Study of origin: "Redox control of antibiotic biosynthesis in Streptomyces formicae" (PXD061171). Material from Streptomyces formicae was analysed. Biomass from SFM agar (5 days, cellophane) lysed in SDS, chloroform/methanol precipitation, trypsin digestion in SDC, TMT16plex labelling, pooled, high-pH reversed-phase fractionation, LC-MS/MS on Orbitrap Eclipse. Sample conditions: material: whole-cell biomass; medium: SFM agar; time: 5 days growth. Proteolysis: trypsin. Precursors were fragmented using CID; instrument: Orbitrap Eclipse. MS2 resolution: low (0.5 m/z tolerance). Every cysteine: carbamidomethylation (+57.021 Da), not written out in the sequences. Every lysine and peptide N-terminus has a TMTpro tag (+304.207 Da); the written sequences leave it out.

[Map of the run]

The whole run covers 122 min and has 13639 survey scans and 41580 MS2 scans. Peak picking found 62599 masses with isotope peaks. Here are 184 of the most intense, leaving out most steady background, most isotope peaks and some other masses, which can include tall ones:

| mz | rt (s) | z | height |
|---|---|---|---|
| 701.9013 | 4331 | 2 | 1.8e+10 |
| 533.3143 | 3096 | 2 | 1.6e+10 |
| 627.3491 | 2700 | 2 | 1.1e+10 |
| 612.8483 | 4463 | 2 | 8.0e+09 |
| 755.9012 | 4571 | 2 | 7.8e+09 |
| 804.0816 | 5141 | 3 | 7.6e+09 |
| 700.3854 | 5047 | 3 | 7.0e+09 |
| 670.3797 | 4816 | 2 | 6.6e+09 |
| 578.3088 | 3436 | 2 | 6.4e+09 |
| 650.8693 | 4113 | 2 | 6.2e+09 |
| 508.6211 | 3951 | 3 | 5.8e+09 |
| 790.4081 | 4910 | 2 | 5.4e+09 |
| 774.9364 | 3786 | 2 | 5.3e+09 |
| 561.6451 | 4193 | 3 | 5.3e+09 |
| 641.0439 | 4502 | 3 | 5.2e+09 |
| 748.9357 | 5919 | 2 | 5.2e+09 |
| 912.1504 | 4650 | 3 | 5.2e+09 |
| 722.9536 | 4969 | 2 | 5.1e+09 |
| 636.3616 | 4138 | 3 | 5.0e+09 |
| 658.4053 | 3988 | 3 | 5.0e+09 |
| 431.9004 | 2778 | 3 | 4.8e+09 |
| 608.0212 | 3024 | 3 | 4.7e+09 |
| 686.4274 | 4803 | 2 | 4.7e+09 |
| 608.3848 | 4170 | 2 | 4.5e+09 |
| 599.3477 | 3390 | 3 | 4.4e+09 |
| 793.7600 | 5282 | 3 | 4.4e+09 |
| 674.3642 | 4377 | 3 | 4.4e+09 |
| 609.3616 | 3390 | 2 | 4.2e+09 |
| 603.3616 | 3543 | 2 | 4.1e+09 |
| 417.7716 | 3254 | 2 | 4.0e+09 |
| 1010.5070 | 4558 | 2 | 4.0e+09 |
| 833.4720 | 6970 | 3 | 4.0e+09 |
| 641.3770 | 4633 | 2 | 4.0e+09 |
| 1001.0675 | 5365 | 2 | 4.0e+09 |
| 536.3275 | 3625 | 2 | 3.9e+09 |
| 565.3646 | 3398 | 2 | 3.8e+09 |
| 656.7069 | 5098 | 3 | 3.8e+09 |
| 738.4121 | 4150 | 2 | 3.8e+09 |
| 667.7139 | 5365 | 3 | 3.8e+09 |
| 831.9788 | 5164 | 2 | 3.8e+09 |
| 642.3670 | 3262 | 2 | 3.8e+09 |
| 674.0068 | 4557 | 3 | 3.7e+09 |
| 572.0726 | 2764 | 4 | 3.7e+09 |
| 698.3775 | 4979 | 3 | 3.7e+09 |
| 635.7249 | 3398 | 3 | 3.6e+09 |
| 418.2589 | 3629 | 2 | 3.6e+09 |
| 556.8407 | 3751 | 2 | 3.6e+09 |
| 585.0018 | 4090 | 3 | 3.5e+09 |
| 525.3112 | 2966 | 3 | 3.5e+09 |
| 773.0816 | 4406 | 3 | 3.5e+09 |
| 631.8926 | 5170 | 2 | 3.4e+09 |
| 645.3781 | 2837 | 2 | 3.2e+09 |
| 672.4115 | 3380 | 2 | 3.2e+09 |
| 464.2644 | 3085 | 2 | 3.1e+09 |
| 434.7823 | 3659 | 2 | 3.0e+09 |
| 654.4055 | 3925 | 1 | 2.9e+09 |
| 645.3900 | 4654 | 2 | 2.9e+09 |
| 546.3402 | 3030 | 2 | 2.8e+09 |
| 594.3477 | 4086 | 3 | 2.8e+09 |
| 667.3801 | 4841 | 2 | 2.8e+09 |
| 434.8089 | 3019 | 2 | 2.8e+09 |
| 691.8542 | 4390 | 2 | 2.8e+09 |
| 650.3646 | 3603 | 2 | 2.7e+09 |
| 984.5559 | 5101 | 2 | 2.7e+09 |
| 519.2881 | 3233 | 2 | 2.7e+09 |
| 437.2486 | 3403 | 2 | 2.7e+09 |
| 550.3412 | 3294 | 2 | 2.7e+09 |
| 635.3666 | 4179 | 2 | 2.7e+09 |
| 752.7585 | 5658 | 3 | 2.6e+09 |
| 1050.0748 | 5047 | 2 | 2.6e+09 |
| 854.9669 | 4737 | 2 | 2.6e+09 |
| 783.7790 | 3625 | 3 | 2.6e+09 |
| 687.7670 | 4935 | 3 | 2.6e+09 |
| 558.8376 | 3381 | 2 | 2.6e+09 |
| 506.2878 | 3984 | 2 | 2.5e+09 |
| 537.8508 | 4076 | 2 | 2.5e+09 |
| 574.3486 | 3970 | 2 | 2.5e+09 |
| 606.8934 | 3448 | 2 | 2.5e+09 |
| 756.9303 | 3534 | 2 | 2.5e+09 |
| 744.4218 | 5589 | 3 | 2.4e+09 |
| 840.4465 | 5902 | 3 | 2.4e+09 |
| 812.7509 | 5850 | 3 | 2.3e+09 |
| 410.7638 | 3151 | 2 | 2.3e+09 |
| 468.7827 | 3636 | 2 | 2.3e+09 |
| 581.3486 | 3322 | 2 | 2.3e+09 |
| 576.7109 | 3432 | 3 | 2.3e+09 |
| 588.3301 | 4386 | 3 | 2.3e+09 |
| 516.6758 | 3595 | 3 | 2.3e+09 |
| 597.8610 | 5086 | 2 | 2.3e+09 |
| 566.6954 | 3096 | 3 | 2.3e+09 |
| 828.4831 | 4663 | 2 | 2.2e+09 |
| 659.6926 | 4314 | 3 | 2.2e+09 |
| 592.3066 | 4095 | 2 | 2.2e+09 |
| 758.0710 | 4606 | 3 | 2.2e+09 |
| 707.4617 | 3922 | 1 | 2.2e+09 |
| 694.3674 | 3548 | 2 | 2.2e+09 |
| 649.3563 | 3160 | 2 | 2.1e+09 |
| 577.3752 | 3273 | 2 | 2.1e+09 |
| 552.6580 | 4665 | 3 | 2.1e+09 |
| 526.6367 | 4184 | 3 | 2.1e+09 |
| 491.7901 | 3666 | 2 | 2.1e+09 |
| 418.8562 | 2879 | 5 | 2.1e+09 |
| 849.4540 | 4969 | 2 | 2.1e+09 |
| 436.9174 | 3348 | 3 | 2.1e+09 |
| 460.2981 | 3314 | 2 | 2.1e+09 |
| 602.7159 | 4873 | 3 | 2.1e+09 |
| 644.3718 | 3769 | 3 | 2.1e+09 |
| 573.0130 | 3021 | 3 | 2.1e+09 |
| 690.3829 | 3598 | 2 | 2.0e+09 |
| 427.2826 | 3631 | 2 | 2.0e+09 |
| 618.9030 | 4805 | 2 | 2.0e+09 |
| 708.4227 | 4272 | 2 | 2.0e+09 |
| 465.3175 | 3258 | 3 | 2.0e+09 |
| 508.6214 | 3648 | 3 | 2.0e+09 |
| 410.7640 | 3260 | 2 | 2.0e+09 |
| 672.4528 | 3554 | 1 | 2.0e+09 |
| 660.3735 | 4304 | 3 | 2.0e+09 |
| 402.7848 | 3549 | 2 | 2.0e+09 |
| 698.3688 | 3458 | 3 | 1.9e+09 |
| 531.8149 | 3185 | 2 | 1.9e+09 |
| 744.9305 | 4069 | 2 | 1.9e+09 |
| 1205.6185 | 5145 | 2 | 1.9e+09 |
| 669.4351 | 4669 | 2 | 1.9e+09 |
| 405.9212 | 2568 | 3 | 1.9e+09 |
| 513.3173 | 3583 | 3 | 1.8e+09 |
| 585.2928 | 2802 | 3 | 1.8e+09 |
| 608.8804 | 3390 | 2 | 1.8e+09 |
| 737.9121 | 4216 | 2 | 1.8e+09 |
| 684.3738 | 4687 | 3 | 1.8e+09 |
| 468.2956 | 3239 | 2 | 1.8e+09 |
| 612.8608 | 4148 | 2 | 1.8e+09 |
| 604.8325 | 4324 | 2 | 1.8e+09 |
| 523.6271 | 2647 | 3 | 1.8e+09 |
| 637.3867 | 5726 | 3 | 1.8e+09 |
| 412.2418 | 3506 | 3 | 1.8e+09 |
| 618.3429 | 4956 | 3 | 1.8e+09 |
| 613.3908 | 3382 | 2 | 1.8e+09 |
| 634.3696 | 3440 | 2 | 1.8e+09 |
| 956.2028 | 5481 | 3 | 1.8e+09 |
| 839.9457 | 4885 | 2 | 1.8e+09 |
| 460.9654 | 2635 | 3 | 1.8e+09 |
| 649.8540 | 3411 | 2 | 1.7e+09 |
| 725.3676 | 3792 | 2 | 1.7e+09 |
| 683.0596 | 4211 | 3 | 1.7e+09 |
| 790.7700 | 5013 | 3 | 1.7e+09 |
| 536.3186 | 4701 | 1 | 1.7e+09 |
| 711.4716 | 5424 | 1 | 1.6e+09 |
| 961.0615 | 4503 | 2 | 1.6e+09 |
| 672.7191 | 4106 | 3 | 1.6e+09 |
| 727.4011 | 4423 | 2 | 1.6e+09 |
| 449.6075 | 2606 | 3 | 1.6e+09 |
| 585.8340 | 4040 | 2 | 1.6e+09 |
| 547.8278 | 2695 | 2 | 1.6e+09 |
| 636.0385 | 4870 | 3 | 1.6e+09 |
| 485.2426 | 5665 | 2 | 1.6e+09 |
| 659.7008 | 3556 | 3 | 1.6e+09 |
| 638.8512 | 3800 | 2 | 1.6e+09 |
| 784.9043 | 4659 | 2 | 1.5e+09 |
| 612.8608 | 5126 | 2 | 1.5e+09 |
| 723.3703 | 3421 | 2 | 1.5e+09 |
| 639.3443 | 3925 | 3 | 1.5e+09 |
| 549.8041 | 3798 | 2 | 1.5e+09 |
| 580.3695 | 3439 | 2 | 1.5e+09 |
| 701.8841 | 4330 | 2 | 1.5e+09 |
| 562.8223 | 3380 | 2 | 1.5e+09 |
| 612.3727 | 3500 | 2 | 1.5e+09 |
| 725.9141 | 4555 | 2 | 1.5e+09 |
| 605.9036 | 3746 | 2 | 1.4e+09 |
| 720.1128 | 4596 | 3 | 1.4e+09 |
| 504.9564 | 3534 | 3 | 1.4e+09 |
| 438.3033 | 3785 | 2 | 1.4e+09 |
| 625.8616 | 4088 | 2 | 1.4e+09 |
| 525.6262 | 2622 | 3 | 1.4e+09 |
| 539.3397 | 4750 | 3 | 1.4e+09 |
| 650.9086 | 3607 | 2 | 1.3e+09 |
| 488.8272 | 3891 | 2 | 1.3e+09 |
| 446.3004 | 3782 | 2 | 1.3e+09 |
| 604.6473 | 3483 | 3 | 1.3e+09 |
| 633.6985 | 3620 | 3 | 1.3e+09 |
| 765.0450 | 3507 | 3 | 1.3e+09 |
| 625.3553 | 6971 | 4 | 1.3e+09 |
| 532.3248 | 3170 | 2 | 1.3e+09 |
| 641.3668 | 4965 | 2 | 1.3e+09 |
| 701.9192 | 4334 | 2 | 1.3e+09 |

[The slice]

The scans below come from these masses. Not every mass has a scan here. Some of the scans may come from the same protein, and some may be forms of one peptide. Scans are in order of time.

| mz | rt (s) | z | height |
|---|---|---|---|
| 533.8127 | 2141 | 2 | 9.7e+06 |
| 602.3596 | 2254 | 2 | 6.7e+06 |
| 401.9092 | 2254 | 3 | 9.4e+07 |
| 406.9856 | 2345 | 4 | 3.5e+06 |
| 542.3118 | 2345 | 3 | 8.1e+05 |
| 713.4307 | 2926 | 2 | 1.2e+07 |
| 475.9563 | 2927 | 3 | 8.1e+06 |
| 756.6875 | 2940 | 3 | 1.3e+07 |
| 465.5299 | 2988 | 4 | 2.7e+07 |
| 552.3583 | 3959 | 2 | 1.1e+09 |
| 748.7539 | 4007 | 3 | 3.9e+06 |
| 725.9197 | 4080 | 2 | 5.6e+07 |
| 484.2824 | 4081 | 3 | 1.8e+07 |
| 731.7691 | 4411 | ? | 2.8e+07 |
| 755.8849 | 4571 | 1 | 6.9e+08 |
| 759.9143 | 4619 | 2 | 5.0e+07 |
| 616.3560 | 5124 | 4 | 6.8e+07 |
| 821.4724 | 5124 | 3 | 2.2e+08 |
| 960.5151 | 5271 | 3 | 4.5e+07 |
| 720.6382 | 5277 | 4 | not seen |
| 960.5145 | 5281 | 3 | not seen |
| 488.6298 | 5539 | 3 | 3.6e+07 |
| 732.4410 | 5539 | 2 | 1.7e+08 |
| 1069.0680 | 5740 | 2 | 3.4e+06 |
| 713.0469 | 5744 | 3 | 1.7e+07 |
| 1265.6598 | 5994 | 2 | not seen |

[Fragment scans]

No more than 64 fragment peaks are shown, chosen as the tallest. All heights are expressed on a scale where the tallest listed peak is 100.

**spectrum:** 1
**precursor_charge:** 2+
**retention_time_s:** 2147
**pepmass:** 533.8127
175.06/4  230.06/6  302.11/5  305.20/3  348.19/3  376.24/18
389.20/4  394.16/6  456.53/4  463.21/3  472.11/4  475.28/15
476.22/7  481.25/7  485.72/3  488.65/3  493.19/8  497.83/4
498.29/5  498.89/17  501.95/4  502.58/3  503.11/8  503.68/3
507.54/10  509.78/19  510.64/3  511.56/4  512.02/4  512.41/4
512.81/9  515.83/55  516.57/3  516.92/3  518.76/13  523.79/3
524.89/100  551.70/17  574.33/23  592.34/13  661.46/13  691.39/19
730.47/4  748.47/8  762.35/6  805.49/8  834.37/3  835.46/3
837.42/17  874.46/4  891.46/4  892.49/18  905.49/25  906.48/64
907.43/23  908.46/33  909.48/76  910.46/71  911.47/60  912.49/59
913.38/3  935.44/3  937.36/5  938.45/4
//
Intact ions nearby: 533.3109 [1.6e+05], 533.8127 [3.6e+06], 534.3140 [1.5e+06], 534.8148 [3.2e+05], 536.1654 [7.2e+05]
Matched peaks: y1 175.06, y5 493.19, y6 592.34, y7 691.39, b1 376.24, b2 475.28, b3 574.33, b4 661.46, b5 748.47, b6 805.49, b7 892.49, y3-NH3 302.11, y4-NH3 389.20, b5-H2O 730.47, b7-H2O 874.46, a1 348.19, parent-H2O^2 524.89
Suggested sequence: AVVSSGSR (confident, 99%)
Source protein: ATP-dependent Clp protease adapter protein ClpS (clpS, A0A291Q9G5)

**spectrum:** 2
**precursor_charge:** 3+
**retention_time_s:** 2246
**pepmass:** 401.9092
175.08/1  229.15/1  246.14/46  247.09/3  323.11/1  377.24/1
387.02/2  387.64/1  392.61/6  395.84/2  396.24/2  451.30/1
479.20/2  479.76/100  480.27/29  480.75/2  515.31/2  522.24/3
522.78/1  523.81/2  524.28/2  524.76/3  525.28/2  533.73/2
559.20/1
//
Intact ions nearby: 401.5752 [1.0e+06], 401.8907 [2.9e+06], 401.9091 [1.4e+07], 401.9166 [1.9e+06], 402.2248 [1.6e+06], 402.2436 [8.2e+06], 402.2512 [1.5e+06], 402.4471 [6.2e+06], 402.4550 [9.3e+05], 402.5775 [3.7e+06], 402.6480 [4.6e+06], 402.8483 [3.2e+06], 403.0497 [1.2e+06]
Matched peaks: y2 246.14, b6^2 479.76, b7^2 515.31
Suggested sequence: RLAPTDAR (fairly confident, 90%)
Source protein: NADH-quinone oxidoreductase (KY5_4713, A0A291QDF5)

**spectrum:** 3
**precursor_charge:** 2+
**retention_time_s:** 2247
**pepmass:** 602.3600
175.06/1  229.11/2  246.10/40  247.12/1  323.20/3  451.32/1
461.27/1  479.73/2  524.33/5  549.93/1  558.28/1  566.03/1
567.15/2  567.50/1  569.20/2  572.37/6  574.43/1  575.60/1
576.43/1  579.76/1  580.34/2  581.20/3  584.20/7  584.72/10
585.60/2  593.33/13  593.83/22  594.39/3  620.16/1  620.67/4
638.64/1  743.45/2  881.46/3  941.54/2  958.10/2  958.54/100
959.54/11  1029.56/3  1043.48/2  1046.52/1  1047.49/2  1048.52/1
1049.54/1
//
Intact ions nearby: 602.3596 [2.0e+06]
Matched peaks: y1 175.06, y2 246.10, y7 743.45, b6 958.54, b7 1029.56, parent-H2O^2 593.33, b6 M+1 959.54
Suggested sequence: RLAPTDAR (fairly confident, 85%)
Source protein: NADH-quinone oxidoreductase (KY5_4713, A0A291QDF5)

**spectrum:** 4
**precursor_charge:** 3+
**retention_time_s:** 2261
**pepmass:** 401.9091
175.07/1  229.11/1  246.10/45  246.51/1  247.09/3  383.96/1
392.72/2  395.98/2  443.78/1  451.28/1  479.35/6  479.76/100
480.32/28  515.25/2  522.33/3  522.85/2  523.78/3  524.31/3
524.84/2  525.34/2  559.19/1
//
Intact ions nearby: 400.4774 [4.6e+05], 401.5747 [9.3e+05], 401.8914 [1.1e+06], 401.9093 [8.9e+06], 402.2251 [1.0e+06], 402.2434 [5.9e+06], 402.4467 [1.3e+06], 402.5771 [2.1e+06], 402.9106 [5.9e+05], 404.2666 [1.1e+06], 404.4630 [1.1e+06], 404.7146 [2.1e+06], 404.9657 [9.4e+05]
Matched peaks: y2 246.10, b6^2 479.76, parent-H2O^3 395.98
Suggested sequence: RLAPTDAR (fairly confident, 90%)
Source protein: NADH-quinone oxidoreductase (KY5_4713, A0A291QDF5)

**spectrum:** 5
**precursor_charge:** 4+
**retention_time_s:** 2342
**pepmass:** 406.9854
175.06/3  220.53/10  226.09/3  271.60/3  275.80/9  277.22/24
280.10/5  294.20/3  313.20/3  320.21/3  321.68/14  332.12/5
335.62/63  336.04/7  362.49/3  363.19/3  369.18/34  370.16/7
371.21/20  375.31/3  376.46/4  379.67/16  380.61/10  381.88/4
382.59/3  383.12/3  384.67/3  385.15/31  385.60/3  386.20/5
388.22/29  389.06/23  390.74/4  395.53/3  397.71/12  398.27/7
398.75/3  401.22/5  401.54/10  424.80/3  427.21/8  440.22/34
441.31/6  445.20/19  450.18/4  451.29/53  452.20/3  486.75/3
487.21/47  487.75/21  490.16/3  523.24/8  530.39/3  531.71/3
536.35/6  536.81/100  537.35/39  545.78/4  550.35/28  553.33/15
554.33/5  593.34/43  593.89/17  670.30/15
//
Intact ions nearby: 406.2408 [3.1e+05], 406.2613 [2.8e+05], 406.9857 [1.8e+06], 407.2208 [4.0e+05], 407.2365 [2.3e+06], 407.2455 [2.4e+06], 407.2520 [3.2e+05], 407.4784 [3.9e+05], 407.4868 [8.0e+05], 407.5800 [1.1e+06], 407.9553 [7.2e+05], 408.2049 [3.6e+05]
Matched peaks: y1 175.06, y3 369.18, y4 440.22, y5 553.33, y5^2 277.22, y8^2 427.21, b7^2 487.21, b8^2 536.81, b9^2 593.34, a2 530.39, y3 M+1 370.16, y4 M+1 441.31, y5 M+1 554.33
Suggested sequence: RPASGEAVLAGHR (confident, 99%)
Source protein: NADH-quinone oxidoreductase (KY5_4713, A0A291QDF5)

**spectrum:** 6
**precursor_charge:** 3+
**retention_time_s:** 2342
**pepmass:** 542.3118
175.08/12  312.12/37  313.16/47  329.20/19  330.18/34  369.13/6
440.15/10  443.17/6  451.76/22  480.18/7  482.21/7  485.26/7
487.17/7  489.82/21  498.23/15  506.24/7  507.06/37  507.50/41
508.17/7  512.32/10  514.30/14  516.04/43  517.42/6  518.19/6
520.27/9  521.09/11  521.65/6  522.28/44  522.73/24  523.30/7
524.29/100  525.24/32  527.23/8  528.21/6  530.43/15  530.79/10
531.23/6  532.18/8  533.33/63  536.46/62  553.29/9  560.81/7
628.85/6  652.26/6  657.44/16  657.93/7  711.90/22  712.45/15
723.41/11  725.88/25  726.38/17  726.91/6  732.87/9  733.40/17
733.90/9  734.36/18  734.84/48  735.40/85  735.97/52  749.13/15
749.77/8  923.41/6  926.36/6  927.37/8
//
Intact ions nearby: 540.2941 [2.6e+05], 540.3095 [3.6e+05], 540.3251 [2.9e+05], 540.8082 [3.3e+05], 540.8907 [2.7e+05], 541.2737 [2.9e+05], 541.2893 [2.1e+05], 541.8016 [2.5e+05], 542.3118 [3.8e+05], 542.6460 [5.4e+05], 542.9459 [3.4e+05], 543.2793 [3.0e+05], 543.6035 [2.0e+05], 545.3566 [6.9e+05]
The same neutral mass as scan 5, at another charge and at about the same time. The peaks in common include that scan's y1, y3, y4 and y5.
Matched peaks: y1 175.08, y2 312.12, y3 369.13, y4 440.15, y5 553.29, y6 652.26, y7 723.41, b6^2 451.76, b10^2 628.85, b11^2 657.44, b12^2 725.88, y10-H2O^2 489.82, a2 530.43, parent-H2O^3 536.46
Suggested sequence: RPASGEAVLAGHR (confident, 98%)
Source protein: NADH-quinone oxidoreductase (KY5_4713, A0A291QDF5)

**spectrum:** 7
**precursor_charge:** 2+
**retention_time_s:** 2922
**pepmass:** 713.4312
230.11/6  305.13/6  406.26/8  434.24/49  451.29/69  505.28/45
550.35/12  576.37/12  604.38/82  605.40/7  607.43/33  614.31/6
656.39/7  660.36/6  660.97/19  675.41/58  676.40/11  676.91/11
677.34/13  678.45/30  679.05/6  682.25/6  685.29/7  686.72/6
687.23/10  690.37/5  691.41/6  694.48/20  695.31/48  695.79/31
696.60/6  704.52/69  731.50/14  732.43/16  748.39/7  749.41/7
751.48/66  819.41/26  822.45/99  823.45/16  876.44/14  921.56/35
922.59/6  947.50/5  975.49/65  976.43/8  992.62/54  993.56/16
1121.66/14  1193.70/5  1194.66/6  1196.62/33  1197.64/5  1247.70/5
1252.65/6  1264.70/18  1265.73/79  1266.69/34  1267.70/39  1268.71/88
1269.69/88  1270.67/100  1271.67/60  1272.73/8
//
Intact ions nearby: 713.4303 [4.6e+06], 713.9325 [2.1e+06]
Matched peaks: y1 451.29, y2 550.35, y3 607.43, y4 694.48, y5 751.48, y6 822.45, y7 921.56, y8 992.62, b1 434.24, b2 505.28, b3 604.38, b4 675.41, b5 732.43, b6 819.41, b7 876.44, b8 975.49, y4-NH3 677.34, a1 406.26, a3 576.37, a8 947.50, parent-H2O^2 704.52, b3 M+1 605.40, y6 M+1 823.45, y7 M+1 922.59, b8 M+1 976.43, y8 M+1 993.56
Suggested sequence: EAVAGSGVK (confident, 99%)
Source protein: Deoxyribose-phosphate aldolase (KY5_5046c, A0A291QF07)

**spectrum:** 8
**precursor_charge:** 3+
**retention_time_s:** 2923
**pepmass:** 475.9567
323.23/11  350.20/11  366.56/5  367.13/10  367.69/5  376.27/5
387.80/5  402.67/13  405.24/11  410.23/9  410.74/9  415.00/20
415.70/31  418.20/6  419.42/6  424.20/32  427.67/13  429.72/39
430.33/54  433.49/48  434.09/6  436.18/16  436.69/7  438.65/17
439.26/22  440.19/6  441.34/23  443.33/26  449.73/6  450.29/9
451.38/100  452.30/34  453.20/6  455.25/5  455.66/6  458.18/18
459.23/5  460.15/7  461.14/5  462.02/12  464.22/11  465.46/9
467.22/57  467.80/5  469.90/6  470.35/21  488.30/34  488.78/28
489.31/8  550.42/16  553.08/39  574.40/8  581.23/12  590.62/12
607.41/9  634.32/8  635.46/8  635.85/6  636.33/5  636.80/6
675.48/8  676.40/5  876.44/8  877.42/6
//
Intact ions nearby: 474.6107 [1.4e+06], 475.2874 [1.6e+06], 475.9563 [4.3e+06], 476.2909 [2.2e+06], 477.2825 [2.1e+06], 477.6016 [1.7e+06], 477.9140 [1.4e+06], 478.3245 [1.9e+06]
Same neutral mass as scan 7, at another charge and at about the same time. Shared peaks include scan 7's b4, b7, y1, y2 and y3.
Matched peaks: y1 451.38, y2 550.42, y3 607.41, y5^2 376.27, b4 675.48, b6^2 410.23, b7 876.44, b7^2 438.65, b8^2 488.30, b7-H2O^2 429.72, b5^2 or y5-H2O^2 367.13, parent-H2O^3 470.35, y1 M+1 452.30
Suggested sequence: EAVAGSGVK (confident, 98%)
Source protein: Deoxyribose-phosphate aldolase (KY5_5046c, A0A291QF07)

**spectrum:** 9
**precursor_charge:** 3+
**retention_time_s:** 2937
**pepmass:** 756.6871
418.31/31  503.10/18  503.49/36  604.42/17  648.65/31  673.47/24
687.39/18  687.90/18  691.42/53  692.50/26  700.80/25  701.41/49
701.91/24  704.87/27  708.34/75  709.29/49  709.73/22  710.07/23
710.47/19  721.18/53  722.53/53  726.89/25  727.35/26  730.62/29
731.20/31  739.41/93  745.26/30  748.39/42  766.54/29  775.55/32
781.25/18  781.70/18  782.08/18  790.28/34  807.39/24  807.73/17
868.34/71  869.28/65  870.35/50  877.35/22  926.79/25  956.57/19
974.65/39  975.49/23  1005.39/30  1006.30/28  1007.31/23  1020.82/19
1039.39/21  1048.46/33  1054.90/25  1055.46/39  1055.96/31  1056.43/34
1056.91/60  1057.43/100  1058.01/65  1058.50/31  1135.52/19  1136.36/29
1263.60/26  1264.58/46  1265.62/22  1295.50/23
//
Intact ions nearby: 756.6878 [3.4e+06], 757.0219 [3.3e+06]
Matched peaks: y7 708.34, y8 868.34, y9 1005.39, y9^2 503.49, b1 418.31, b3 604.42, b4 691.42, b7 974.65, b9 1263.60, b10^2 700.80, b4-H2O 673.47, b7-H2O 956.57, b4 M+1 692.50, b7 M+1 975.49
Suggested sequence: LVSSPSVCEHCSGGCATR (fairly confident, 90%)
Source protein: NADH-quinone oxidoreductase (KY5_4713, A0A291QDF5)

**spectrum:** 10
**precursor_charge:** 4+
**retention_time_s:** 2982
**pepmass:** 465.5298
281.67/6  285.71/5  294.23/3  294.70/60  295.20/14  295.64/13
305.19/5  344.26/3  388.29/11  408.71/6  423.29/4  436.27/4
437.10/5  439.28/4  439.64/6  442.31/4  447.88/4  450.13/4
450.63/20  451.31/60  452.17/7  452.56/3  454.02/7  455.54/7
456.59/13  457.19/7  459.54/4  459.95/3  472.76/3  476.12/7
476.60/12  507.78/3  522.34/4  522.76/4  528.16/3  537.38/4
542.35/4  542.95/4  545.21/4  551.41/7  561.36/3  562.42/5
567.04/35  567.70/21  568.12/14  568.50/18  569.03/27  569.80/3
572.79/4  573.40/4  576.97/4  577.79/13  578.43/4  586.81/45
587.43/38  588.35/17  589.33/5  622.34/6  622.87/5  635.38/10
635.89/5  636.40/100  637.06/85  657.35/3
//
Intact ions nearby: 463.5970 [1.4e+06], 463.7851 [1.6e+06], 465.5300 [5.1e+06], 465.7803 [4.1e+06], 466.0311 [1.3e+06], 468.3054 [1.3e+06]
Matched peaks: y1 451.31, y2^2 294.70, y9^2 635.38, b9^2 636.40, b8-H2O^2 or y8-H2O^2 577.79, y8^2 or b8^2 586.81, y1 M+1 452.17
Suggested sequence: REPEVVSAVHK (confident, 99%)
Source protein: Chorismate dehydratase (mqnA, A0A291QDT4)

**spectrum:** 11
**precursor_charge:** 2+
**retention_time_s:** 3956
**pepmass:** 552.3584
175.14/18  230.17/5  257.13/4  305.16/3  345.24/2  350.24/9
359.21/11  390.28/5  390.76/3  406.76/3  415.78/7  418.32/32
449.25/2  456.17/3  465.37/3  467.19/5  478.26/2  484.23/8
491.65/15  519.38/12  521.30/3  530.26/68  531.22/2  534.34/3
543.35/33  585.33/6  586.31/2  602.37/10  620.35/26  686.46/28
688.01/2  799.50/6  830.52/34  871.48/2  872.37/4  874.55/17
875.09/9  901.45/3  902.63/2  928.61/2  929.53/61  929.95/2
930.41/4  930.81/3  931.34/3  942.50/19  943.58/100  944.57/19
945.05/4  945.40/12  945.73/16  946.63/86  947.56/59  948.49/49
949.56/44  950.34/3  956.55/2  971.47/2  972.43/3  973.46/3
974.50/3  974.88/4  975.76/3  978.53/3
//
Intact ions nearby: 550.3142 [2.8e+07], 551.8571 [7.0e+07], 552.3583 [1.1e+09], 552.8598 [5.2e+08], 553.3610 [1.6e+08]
Matched peaks: y1 175.14, y4 484.23, y5 585.33, y6 686.46, b1 418.32, b2 519.38, b3 620.35, b5 830.52, b6 929.53, y2-NH3 257.13, b3-H2O 602.37, a1 390.28, parent-H2O^2 543.35, y5 M+1 586.31
Suggested sequence: LTTPLVR (fairly confident, 95%)
Source protein: NADH-quinone oxidoreductase (KY5_4713, A0A291QDF5)

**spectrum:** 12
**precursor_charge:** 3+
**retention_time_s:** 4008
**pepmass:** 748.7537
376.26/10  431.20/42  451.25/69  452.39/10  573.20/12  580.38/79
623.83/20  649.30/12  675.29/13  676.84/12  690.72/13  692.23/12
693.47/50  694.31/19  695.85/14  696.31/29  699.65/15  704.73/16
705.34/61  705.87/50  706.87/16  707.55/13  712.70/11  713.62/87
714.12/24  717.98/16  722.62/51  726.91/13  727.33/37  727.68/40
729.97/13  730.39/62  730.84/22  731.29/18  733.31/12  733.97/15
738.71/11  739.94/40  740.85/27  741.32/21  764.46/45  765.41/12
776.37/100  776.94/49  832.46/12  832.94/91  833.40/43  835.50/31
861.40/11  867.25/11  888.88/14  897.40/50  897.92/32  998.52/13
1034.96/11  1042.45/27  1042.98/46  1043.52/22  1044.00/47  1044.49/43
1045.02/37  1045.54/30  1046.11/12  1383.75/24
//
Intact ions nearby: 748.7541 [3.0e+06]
Matched peaks: y1 451.25, y2 580.38, y3 693.47, y4 764.46, y5 835.50, y6 998.52, y11 1383.75, y11^2 692.23, b5 861.40, b5^2 431.20, b9^2 573.20, b10^2 623.83, b11^2 705.34, b13^2 776.37, b14^2 832.94, b15^2 897.40, b11-H2O^2 696.31, y1 M+1 452.39, y3 M+1 694.31, y4 M+1 765.41
Suggested sequence: GRDLDGAGVTYAALEK (confident, 99%)
Source protein: NADH-quinone oxidoreductase (KY5_4713, A0A291QDF5)

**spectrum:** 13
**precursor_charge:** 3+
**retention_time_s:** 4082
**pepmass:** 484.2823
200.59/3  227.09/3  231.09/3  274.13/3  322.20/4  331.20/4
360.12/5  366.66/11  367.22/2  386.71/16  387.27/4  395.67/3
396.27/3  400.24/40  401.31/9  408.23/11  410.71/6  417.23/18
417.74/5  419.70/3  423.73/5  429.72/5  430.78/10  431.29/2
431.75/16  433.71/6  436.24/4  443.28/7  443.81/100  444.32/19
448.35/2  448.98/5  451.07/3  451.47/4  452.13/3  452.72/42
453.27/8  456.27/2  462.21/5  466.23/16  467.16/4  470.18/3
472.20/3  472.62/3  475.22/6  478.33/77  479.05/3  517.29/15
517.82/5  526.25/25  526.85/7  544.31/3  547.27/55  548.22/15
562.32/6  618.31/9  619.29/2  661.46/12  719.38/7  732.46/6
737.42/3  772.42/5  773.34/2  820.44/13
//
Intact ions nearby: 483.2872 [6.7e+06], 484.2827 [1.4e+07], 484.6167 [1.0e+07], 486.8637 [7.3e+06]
Matched peaks: y4 400.24, y5 547.27, y6 618.31, y7 719.38, y8^2 395.67, b2 475.22, b3 562.32, b4 661.46, b5 732.46, b6^2 417.23, b7^2 452.72, b8^2 526.25, y8-H2O^2 386.71, b3-H2O 544.31, b6-H2O^2 408.23, b7-H2O^2 443.81, b8-H2O^2 517.29, parent-H2O^3 478.33, y4 M+1 401.31, y5 M+1 548.22, y6 M+1 619.29
Suggested sequence: VASVATAFPAGR (confident, 99%)
Source protein: Deoxyribose-phosphate aldolase (KY5_5046c, A0A291QF07)

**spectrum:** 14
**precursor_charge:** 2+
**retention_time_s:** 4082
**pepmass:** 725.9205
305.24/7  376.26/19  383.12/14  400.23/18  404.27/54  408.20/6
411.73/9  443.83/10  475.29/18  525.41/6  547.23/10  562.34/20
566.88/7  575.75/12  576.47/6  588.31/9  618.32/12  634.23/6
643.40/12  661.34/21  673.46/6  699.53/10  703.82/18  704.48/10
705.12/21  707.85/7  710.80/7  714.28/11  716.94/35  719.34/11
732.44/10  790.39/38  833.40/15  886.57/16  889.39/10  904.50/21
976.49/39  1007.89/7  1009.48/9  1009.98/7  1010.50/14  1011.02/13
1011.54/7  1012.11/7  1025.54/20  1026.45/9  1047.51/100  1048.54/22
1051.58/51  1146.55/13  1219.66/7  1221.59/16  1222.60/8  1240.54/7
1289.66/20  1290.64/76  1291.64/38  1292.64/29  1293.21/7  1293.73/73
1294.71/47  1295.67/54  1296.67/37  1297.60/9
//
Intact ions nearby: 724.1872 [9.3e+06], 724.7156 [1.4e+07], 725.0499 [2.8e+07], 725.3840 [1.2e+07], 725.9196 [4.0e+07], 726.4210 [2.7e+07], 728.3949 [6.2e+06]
The same neutral mass as scan 13, at another charge and at about the same time. The peaks in common include that scan's b2, b3, b4, b5, y4, y5, y6 and y7.
Matched peaks: y4 400.23, y5 547.23, y6 618.32, y7 719.34, y8 790.39, y9 889.39, y10 976.49, y11 1047.51, b1 404.27, b2 475.29, b3 562.34, b4 661.34, b5 732.44, b6 833.40, b7 904.50, b8 1051.58, b10 1219.66, y4-NH3 383.12, b4-H2O 643.40, b7-H2O 886.57, a1 376.26, a5 704.48, parent-H2O^2 716.94, y11 M+1 1048.54
Suggested sequence: VASVATAFPAGR (confident, 99%)
Source protein: Deoxyribose-phosphate aldolase (KY5_5046c, A0A291QF07)

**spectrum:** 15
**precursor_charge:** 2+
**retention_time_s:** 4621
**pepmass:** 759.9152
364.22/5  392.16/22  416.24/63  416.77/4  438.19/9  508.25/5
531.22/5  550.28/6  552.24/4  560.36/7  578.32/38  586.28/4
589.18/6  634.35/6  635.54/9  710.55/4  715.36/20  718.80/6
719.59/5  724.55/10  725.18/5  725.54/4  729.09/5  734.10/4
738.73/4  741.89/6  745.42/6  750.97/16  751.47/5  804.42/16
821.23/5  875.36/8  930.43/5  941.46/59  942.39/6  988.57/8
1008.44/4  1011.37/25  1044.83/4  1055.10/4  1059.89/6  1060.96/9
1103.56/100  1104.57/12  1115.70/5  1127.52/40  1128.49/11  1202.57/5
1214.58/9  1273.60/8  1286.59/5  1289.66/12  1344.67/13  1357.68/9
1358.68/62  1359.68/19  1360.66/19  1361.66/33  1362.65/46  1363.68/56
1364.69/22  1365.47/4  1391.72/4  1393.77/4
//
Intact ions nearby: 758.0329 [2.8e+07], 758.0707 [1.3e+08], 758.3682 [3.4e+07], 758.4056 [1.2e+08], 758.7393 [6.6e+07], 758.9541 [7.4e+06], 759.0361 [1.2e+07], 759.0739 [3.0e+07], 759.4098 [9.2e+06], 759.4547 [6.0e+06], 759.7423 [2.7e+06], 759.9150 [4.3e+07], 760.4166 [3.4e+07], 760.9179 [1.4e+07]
Matched peaks: y4 416.24, y5 531.22, y7 715.36, y9 941.46, y10 1127.52, b1 392.16, b2 578.32, b4 804.42, b5 875.36, b6 988.57, b7 1103.56, b8 1202.57, b9 1273.60, b10 1344.67, b2-H2O 560.36, a1 364.22, a2 550.28, parent-H2O^2 750.97, y9 M+1 942.39, b7 M+1 1104.57, y10 M+1 1128.49
Suggested sequence: SWPEALDVAAR (confident, 99%)
Source protein: NADH-quinone oxidoreductase (KY5_4713, A0A291QDF5)

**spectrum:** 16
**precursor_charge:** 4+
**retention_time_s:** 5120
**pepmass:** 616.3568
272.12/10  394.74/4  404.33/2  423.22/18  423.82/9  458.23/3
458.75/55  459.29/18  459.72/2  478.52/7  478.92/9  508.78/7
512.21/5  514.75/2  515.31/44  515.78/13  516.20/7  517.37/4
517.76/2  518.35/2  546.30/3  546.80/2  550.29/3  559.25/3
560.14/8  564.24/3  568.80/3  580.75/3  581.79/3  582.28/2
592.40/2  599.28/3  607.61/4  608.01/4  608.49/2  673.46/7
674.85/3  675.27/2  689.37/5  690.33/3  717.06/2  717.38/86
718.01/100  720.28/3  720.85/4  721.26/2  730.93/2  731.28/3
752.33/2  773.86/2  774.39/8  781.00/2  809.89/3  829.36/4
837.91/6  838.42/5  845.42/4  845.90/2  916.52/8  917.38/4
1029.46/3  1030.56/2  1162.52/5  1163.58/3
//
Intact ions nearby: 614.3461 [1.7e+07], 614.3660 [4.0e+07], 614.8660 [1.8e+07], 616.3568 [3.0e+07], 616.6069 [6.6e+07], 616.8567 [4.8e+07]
Matched peaks: y2 272.12, y5 559.25, y11^2 568.80, y14^2 717.38, y14^3 478.92, y15^2 773.86, y17^2 837.91, b4 689.37, b6 845.42, b6^2 423.22, b7 916.52, b7^2 458.75, b8^2 515.31, b3 or y11-H2O^2 560.14, b4 M+1 690.33, b7 M+1 917.38
Suggested sequence: AAIEVGALPSLLPGGRPATDPR (fairly confident, 90%)
Source protein: NADH-quinone oxidoreductase (KY5_4713, A0A291QDF5)

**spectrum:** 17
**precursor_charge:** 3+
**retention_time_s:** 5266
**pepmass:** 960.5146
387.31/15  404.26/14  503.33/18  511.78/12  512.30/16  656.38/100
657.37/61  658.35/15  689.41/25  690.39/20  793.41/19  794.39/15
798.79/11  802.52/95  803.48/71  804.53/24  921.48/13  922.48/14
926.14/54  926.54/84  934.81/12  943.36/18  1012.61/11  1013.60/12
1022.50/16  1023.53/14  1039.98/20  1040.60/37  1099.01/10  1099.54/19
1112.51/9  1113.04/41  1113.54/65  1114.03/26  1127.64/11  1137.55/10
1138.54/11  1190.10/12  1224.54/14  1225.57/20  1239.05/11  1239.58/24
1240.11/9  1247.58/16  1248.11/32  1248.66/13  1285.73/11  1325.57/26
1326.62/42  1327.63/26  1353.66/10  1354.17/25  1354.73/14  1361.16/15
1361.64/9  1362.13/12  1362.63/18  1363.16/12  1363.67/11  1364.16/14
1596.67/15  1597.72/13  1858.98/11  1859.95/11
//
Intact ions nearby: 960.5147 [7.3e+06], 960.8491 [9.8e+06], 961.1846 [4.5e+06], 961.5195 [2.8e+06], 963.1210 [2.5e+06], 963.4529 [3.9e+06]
Matched peaks: y3 387.31, y6 656.38, y7 793.41, y9 921.48, y10 1022.50, y10^2 511.78, y11 1137.55, y12 1224.54, y13 1325.57, y17^2 798.79, y20^2 934.81, y22^2 1039.98, b1 404.26, b2 503.33, b3 689.41, b4 802.52, b6 1012.61, b20^2 1113.04, b22^2 1190.10, b23^2 1247.58, b25^2 1353.66
Suggested sequence: VVWLPLNSAGGGVTSDTGAHPGDLVR (confident, 99%)
Source protein: NADH-quinone oxidoreductase (KY5_4713, A0A291QDF5)

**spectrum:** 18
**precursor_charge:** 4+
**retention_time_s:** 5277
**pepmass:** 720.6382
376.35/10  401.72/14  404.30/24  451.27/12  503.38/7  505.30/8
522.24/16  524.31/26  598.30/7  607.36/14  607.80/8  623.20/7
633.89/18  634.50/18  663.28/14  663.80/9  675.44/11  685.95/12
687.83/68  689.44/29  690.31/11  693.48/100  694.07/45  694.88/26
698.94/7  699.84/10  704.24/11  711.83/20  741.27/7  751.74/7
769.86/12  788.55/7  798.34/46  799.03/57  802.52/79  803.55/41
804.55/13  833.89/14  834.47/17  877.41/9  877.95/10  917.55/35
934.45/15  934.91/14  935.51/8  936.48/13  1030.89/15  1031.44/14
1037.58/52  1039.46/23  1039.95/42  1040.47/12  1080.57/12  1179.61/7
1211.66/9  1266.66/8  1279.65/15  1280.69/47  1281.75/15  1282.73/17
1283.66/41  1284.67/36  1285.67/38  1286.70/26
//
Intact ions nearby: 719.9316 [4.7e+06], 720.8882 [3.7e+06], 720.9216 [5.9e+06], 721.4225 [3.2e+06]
Same neutral mass as scan 17, in a different charge state and at about the same time. The peaks in common include that scan's b1, b2, b3, b4, y17^2, y20^2 and y22^2.
Matched peaks: y13^2 663.28, y15^2 741.27, y16^2 769.86, y17^2 798.34, y18^2 833.89, y19^2 877.41, y20^2 934.45, y22^2 1039.95, y22^3 693.48, b1 404.30, b2 503.38, b3 689.44, b4 802.52, b9-H2O 1266.66, a1 376.35, b3 M+1 690.31, b4 M+1 803.55
Suggested sequence: VVWLPLNSAGGGVTSDTGAHPGDLVR (fairly confident, 90%)
Source protein: NADH-quinone oxidoreductase (KY5_4713, A0A291QDF5)

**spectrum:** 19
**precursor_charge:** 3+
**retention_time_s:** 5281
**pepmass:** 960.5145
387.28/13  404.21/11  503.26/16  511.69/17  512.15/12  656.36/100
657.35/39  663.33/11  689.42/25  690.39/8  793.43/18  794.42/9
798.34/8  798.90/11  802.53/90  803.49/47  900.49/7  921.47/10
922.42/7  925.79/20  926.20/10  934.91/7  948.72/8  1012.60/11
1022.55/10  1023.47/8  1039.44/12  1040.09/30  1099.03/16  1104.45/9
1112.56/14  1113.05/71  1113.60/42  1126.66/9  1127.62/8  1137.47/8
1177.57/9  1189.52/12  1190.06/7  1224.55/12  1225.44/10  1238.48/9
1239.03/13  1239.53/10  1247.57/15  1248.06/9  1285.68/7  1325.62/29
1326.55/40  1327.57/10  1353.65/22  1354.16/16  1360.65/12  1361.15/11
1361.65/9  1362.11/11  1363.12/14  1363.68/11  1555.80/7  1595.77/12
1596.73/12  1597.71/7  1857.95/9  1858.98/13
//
Same precursor as scan 17 and at about the same time. The peaks in common include scan 17's y9, y10, y10^2, y11, y12, y13, y17^2 and y20^2.
Matched peaks: y3 387.28, y6 656.36, y7 793.43, y9 921.47, y10 1022.55, y10^2 511.69, y11 1137.47, y12 1224.55, y13 1325.62, y13^2 663.33, y17 1595.77, y17^2 798.34, y20^2 934.91, y22^2 1039.44, b1 404.21, b2 503.26, b3 689.42, b4 802.53, b6 1012.60, b7 1126.66, b16 1857.95, b20^2 1113.05, b22^2 1190.06, b23^2 1247.57, b25^2 1353.65, y6 M+1 657.35, b3 M+1 690.39, y7 M+1 794.42, b4 M+1 803.49, y9 M+1 922.42, b7 M+1 1127.62, y12 M+1 1225.44, y17 M+1 1596.73
Suggested sequence: VVWLPLNSAGGGVTSDTGAHPGDLVR (confident, 99%)
Source protein: NADH-quinone oxidoreductase (KY5_4713, A0A291QDF5)

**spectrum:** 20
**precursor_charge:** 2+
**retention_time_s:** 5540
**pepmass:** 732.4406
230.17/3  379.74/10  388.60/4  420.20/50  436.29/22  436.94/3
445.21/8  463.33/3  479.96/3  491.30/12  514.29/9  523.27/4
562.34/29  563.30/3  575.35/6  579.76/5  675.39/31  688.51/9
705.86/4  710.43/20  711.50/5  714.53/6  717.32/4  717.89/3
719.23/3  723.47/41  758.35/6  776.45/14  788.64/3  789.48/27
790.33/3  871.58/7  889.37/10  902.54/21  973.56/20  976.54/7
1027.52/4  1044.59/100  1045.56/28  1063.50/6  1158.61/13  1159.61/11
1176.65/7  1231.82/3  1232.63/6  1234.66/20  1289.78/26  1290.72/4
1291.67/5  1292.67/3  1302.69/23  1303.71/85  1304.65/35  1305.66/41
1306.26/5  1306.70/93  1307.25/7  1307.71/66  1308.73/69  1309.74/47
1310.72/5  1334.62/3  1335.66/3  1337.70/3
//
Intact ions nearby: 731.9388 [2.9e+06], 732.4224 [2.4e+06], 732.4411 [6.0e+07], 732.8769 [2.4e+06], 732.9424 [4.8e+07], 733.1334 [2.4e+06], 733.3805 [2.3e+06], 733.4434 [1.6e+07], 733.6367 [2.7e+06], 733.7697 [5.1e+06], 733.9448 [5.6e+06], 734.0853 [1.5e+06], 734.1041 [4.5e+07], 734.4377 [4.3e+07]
Matched peaks: y5 575.35, y6 688.51, y7 789.48, y8 902.54, y9 973.56, y10 1044.59, b1 420.20, b2 491.30, b3 562.34, b4 675.39, b5 776.45, b7 976.54, b8 1063.50, b9 1176.65, b10 1289.78, y10-NH3 1027.52, b5-H2O 758.35, b6-H2O 871.58, b9-H2O 1158.61, a2 463.33, parent-H2O^2 723.47, b3 M+1 563.30, y7 M+1 790.33, b9-H2O M+1 1159.61, b10 M+1 1290.72
Suggested sequence: DAAITLSSLLR (confident, 99%)
Source protein: Trehalase (KY5_1677, A0A291Q5C8)

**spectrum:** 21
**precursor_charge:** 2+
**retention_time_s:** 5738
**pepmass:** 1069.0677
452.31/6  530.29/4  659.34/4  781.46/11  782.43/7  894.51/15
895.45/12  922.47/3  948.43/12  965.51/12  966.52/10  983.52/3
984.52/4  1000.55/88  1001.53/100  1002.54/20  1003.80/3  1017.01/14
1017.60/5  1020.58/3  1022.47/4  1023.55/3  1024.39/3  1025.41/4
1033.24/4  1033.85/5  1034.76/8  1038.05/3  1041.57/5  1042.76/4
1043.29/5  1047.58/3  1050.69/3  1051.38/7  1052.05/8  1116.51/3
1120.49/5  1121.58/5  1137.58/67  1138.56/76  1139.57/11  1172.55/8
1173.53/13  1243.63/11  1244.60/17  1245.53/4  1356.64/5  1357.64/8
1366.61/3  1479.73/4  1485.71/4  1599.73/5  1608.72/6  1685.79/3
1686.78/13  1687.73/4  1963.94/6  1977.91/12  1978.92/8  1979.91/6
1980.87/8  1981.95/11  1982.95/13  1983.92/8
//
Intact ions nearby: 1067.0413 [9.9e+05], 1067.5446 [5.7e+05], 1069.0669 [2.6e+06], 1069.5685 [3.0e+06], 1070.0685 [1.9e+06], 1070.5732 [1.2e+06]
Matched peaks: y4 530.29, y5 659.34, y8 1000.55, y10 1172.55, y11 1243.63, y12 1356.64, y15 1685.79, b1 452.31, b4 781.46, b5 894.51, b6 965.51, b7 1022.47, b8 1137.58, y8-NH3 983.52, b6-NH3 948.43, b8-NH3 1120.49, b4 M+1 782.43, b7 M+1 1023.55
Suggested sequence: FSNQIAGDPMIELIER (leaning, 70%); alternatively FSNQIAGDPMIELLER (doubtful, 30%)
These differ only by I and L, which have the same mass.
Source protein: NADH-quinone oxidoreductase (KY5_4713, A0A291QDF5)

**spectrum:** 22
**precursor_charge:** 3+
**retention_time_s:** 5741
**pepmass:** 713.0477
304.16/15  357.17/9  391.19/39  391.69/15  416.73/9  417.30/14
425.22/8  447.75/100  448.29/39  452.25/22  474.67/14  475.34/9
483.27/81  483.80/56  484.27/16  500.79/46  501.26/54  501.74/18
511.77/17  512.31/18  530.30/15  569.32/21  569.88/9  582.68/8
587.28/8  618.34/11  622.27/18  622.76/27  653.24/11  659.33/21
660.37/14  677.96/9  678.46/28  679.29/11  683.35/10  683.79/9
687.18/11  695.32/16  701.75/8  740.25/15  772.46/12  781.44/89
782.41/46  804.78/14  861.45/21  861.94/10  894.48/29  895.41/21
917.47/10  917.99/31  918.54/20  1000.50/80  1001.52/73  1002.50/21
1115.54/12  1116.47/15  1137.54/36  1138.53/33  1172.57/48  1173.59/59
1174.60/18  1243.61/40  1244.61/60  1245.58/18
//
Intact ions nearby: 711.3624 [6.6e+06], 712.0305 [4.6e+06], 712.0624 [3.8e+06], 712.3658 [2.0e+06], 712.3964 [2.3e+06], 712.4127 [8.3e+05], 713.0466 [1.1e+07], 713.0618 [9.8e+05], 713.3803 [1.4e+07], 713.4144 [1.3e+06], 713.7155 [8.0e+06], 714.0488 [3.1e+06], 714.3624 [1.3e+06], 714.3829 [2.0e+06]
Matched peaks: y2 304.16, y3 417.30, y4 530.30, y5 659.33, y6 772.46, y8 1000.50, y8^2 501.26, y9 1115.54, y10 1172.57, y10^2 587.28, y11 1243.61, y11^2 622.76, b1 452.25, b3 653.24, b4 781.44, b5 894.48, b8 1137.54, b8^2 569.32, b10^2 683.35, b14^2 917.99, y4-H2O 512.31, b4 M+1 782.41, b5 M+1 895.41, b8 M+1 1138.53
Suggested sequence: FSNQIAGDPMIELIER (leaning, 70%); alternatively FSNQIAGDPMIELLER (doubtful, 30%)
These differ only by I and L, which have the same mass.
Source protein: NADH-quinone oxidoreductase (KY5_4713, A0A291QDF5)

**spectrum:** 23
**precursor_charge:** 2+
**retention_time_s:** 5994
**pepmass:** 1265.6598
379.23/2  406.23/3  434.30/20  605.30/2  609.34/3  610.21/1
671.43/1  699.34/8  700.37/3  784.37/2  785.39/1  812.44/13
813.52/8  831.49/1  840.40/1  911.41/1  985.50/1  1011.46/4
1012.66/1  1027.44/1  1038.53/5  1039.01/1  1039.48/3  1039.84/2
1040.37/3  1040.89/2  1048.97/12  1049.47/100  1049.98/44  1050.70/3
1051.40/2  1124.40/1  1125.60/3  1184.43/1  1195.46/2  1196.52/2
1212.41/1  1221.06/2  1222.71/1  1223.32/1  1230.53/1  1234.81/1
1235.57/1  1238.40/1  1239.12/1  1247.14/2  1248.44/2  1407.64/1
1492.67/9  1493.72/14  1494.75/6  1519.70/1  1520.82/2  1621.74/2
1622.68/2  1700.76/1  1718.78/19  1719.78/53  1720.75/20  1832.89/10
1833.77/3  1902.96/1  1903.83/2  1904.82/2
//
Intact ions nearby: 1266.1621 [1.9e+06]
Matched peaks: y4 609.34, y8 1011.46, y13 1492.67, y14 1621.74, y15 1718.78, y19^2 1049.47, b1 434.30, b4 699.34, b5 812.44, b7 1038.53, b16-H2O 1903.83, a1 406.23, y4 M+1 610.21, b4 M+1 700.37, b5 M+1 813.52, y14 M+1 1622.68, b16-H2O M+1 1904.82
Suggested sequence: EPPALPEPEAALTATETFWR (confident, 99%)
Source protein: Trehalase (KY5_1677, A0A291Q5C8)

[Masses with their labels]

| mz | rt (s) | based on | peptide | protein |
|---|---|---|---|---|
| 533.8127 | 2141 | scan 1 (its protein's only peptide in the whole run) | AVVSSGSR | clpS (rests on one peptide) |
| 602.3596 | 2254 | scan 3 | RLAPTDAR | NADH-quinone oxidoreductase (A0A291QDF5) |
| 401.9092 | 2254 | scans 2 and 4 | RLAPTDAR | NADH-quinone oxidoreductase (A0A291QDF5) |
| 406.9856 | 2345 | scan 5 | RPASGEAVLAGHR | NADH-quinone oxidoreductase (A0A291QDF5) |
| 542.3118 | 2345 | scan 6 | RPASGEAVLAGHR | NADH-quinone oxidoreductase (A0A291QDF5) |
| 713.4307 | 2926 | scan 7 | EAVAGSGVK | Deoxyribose-phosphate aldolase (A0A291QF07) |
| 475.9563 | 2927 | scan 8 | EAVAGSGVK | Deoxyribose-phosphate aldolase (A0A291QF07) |
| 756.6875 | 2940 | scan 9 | LVSSPSVCEHCSGGCATR | NADH-quinone oxidoreductase (A0A291QDF5) |
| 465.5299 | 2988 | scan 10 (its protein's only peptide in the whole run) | REPEVVSAVHK | mqnA (rests on one peptide) |
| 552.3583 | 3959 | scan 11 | LTTPLVR | NADH-quinone oxidoreductase (A0A291QDF5) |
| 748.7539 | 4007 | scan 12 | GRDLDGAGVTYAALEK | NADH-quinone oxidoreductase (A0A291QDF5) |
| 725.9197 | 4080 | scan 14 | VASVATAFPAGR | Deoxyribose-phosphate aldolase (A0A291QF07) |
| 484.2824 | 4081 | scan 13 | VASVATAFPAGR | Deoxyribose-phosphate aldolase (A0A291QF07) |
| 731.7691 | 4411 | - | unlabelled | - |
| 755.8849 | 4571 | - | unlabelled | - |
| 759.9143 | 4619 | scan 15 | SWPEALDVAAR | NADH-quinone oxidoreductase (A0A291QDF5) |
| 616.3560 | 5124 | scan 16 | AAIEVGALPSLLPGGRPATDPR | NADH-quinone oxidoreductase (A0A291QDF5) |
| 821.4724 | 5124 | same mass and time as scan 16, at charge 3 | AAIEVGALPSLLPGGRPATDPR | NADH-quinone oxidoreductase (A0A291QDF5) |
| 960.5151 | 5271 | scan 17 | VVWLPLNSAGGGVTSDTGAHPGDLVR | NADH-quinone oxidoreductase (A0A291QDF5) |
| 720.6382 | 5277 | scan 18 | VVWLPLNSAGGGVTSDTGAHPGDLVR | NADH-quinone oxidoreductase (A0A291QDF5) |
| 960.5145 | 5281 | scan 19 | VVWLPLNSAGGGVTSDTGAHPGDLVR | NADH-quinone oxidoreductase (A0A291QDF5) |
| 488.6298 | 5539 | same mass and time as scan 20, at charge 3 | DAAITLSSLLR | Trehalase (A0A291Q5C8) |
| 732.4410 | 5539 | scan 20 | DAAITLSSLLR | Trehalase (A0A291Q5C8) |
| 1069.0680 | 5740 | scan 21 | FSNQIAGDPMIELIER (I or L uncertain) | NADH-quinone oxidoreductase (A0A291QDF5) |
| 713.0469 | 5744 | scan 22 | FSNQIAGDPMIELIER (I or L uncertain) | NADH-quinone oxidoreductase (A0A291QDF5) |
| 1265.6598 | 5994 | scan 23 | EPPALPEPEAALTATETFWR | Trehalase (A0A291Q5C8) |

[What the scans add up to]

- Scans 2, 3, 4, 5, 6, 9, 11, 12, 15, 16, 17, 18, 19, 21 and 22: 9 peptides of NADH-quinone oxidoreductase (KY5_4713, A0A291QDF5). These scans cover residues 179-194, 239-256, 297-303, 314-324, 385-400, 528-549, 664-671, 719-731 and 795-820 of its 837 residues.
- Scans 7, 8, 13 and 14: 2 peptides of Deoxyribose-phosphate aldolase (KY5_5046c, A0A291QF07). These scans cover residues 107-127 of its 312 residues.
- Scans 20 and 23: 2 peptides of Trehalase (KY5_1677, A0A291Q5C8). These scans cover residues 191-210 and 271-281 of its 601 residues.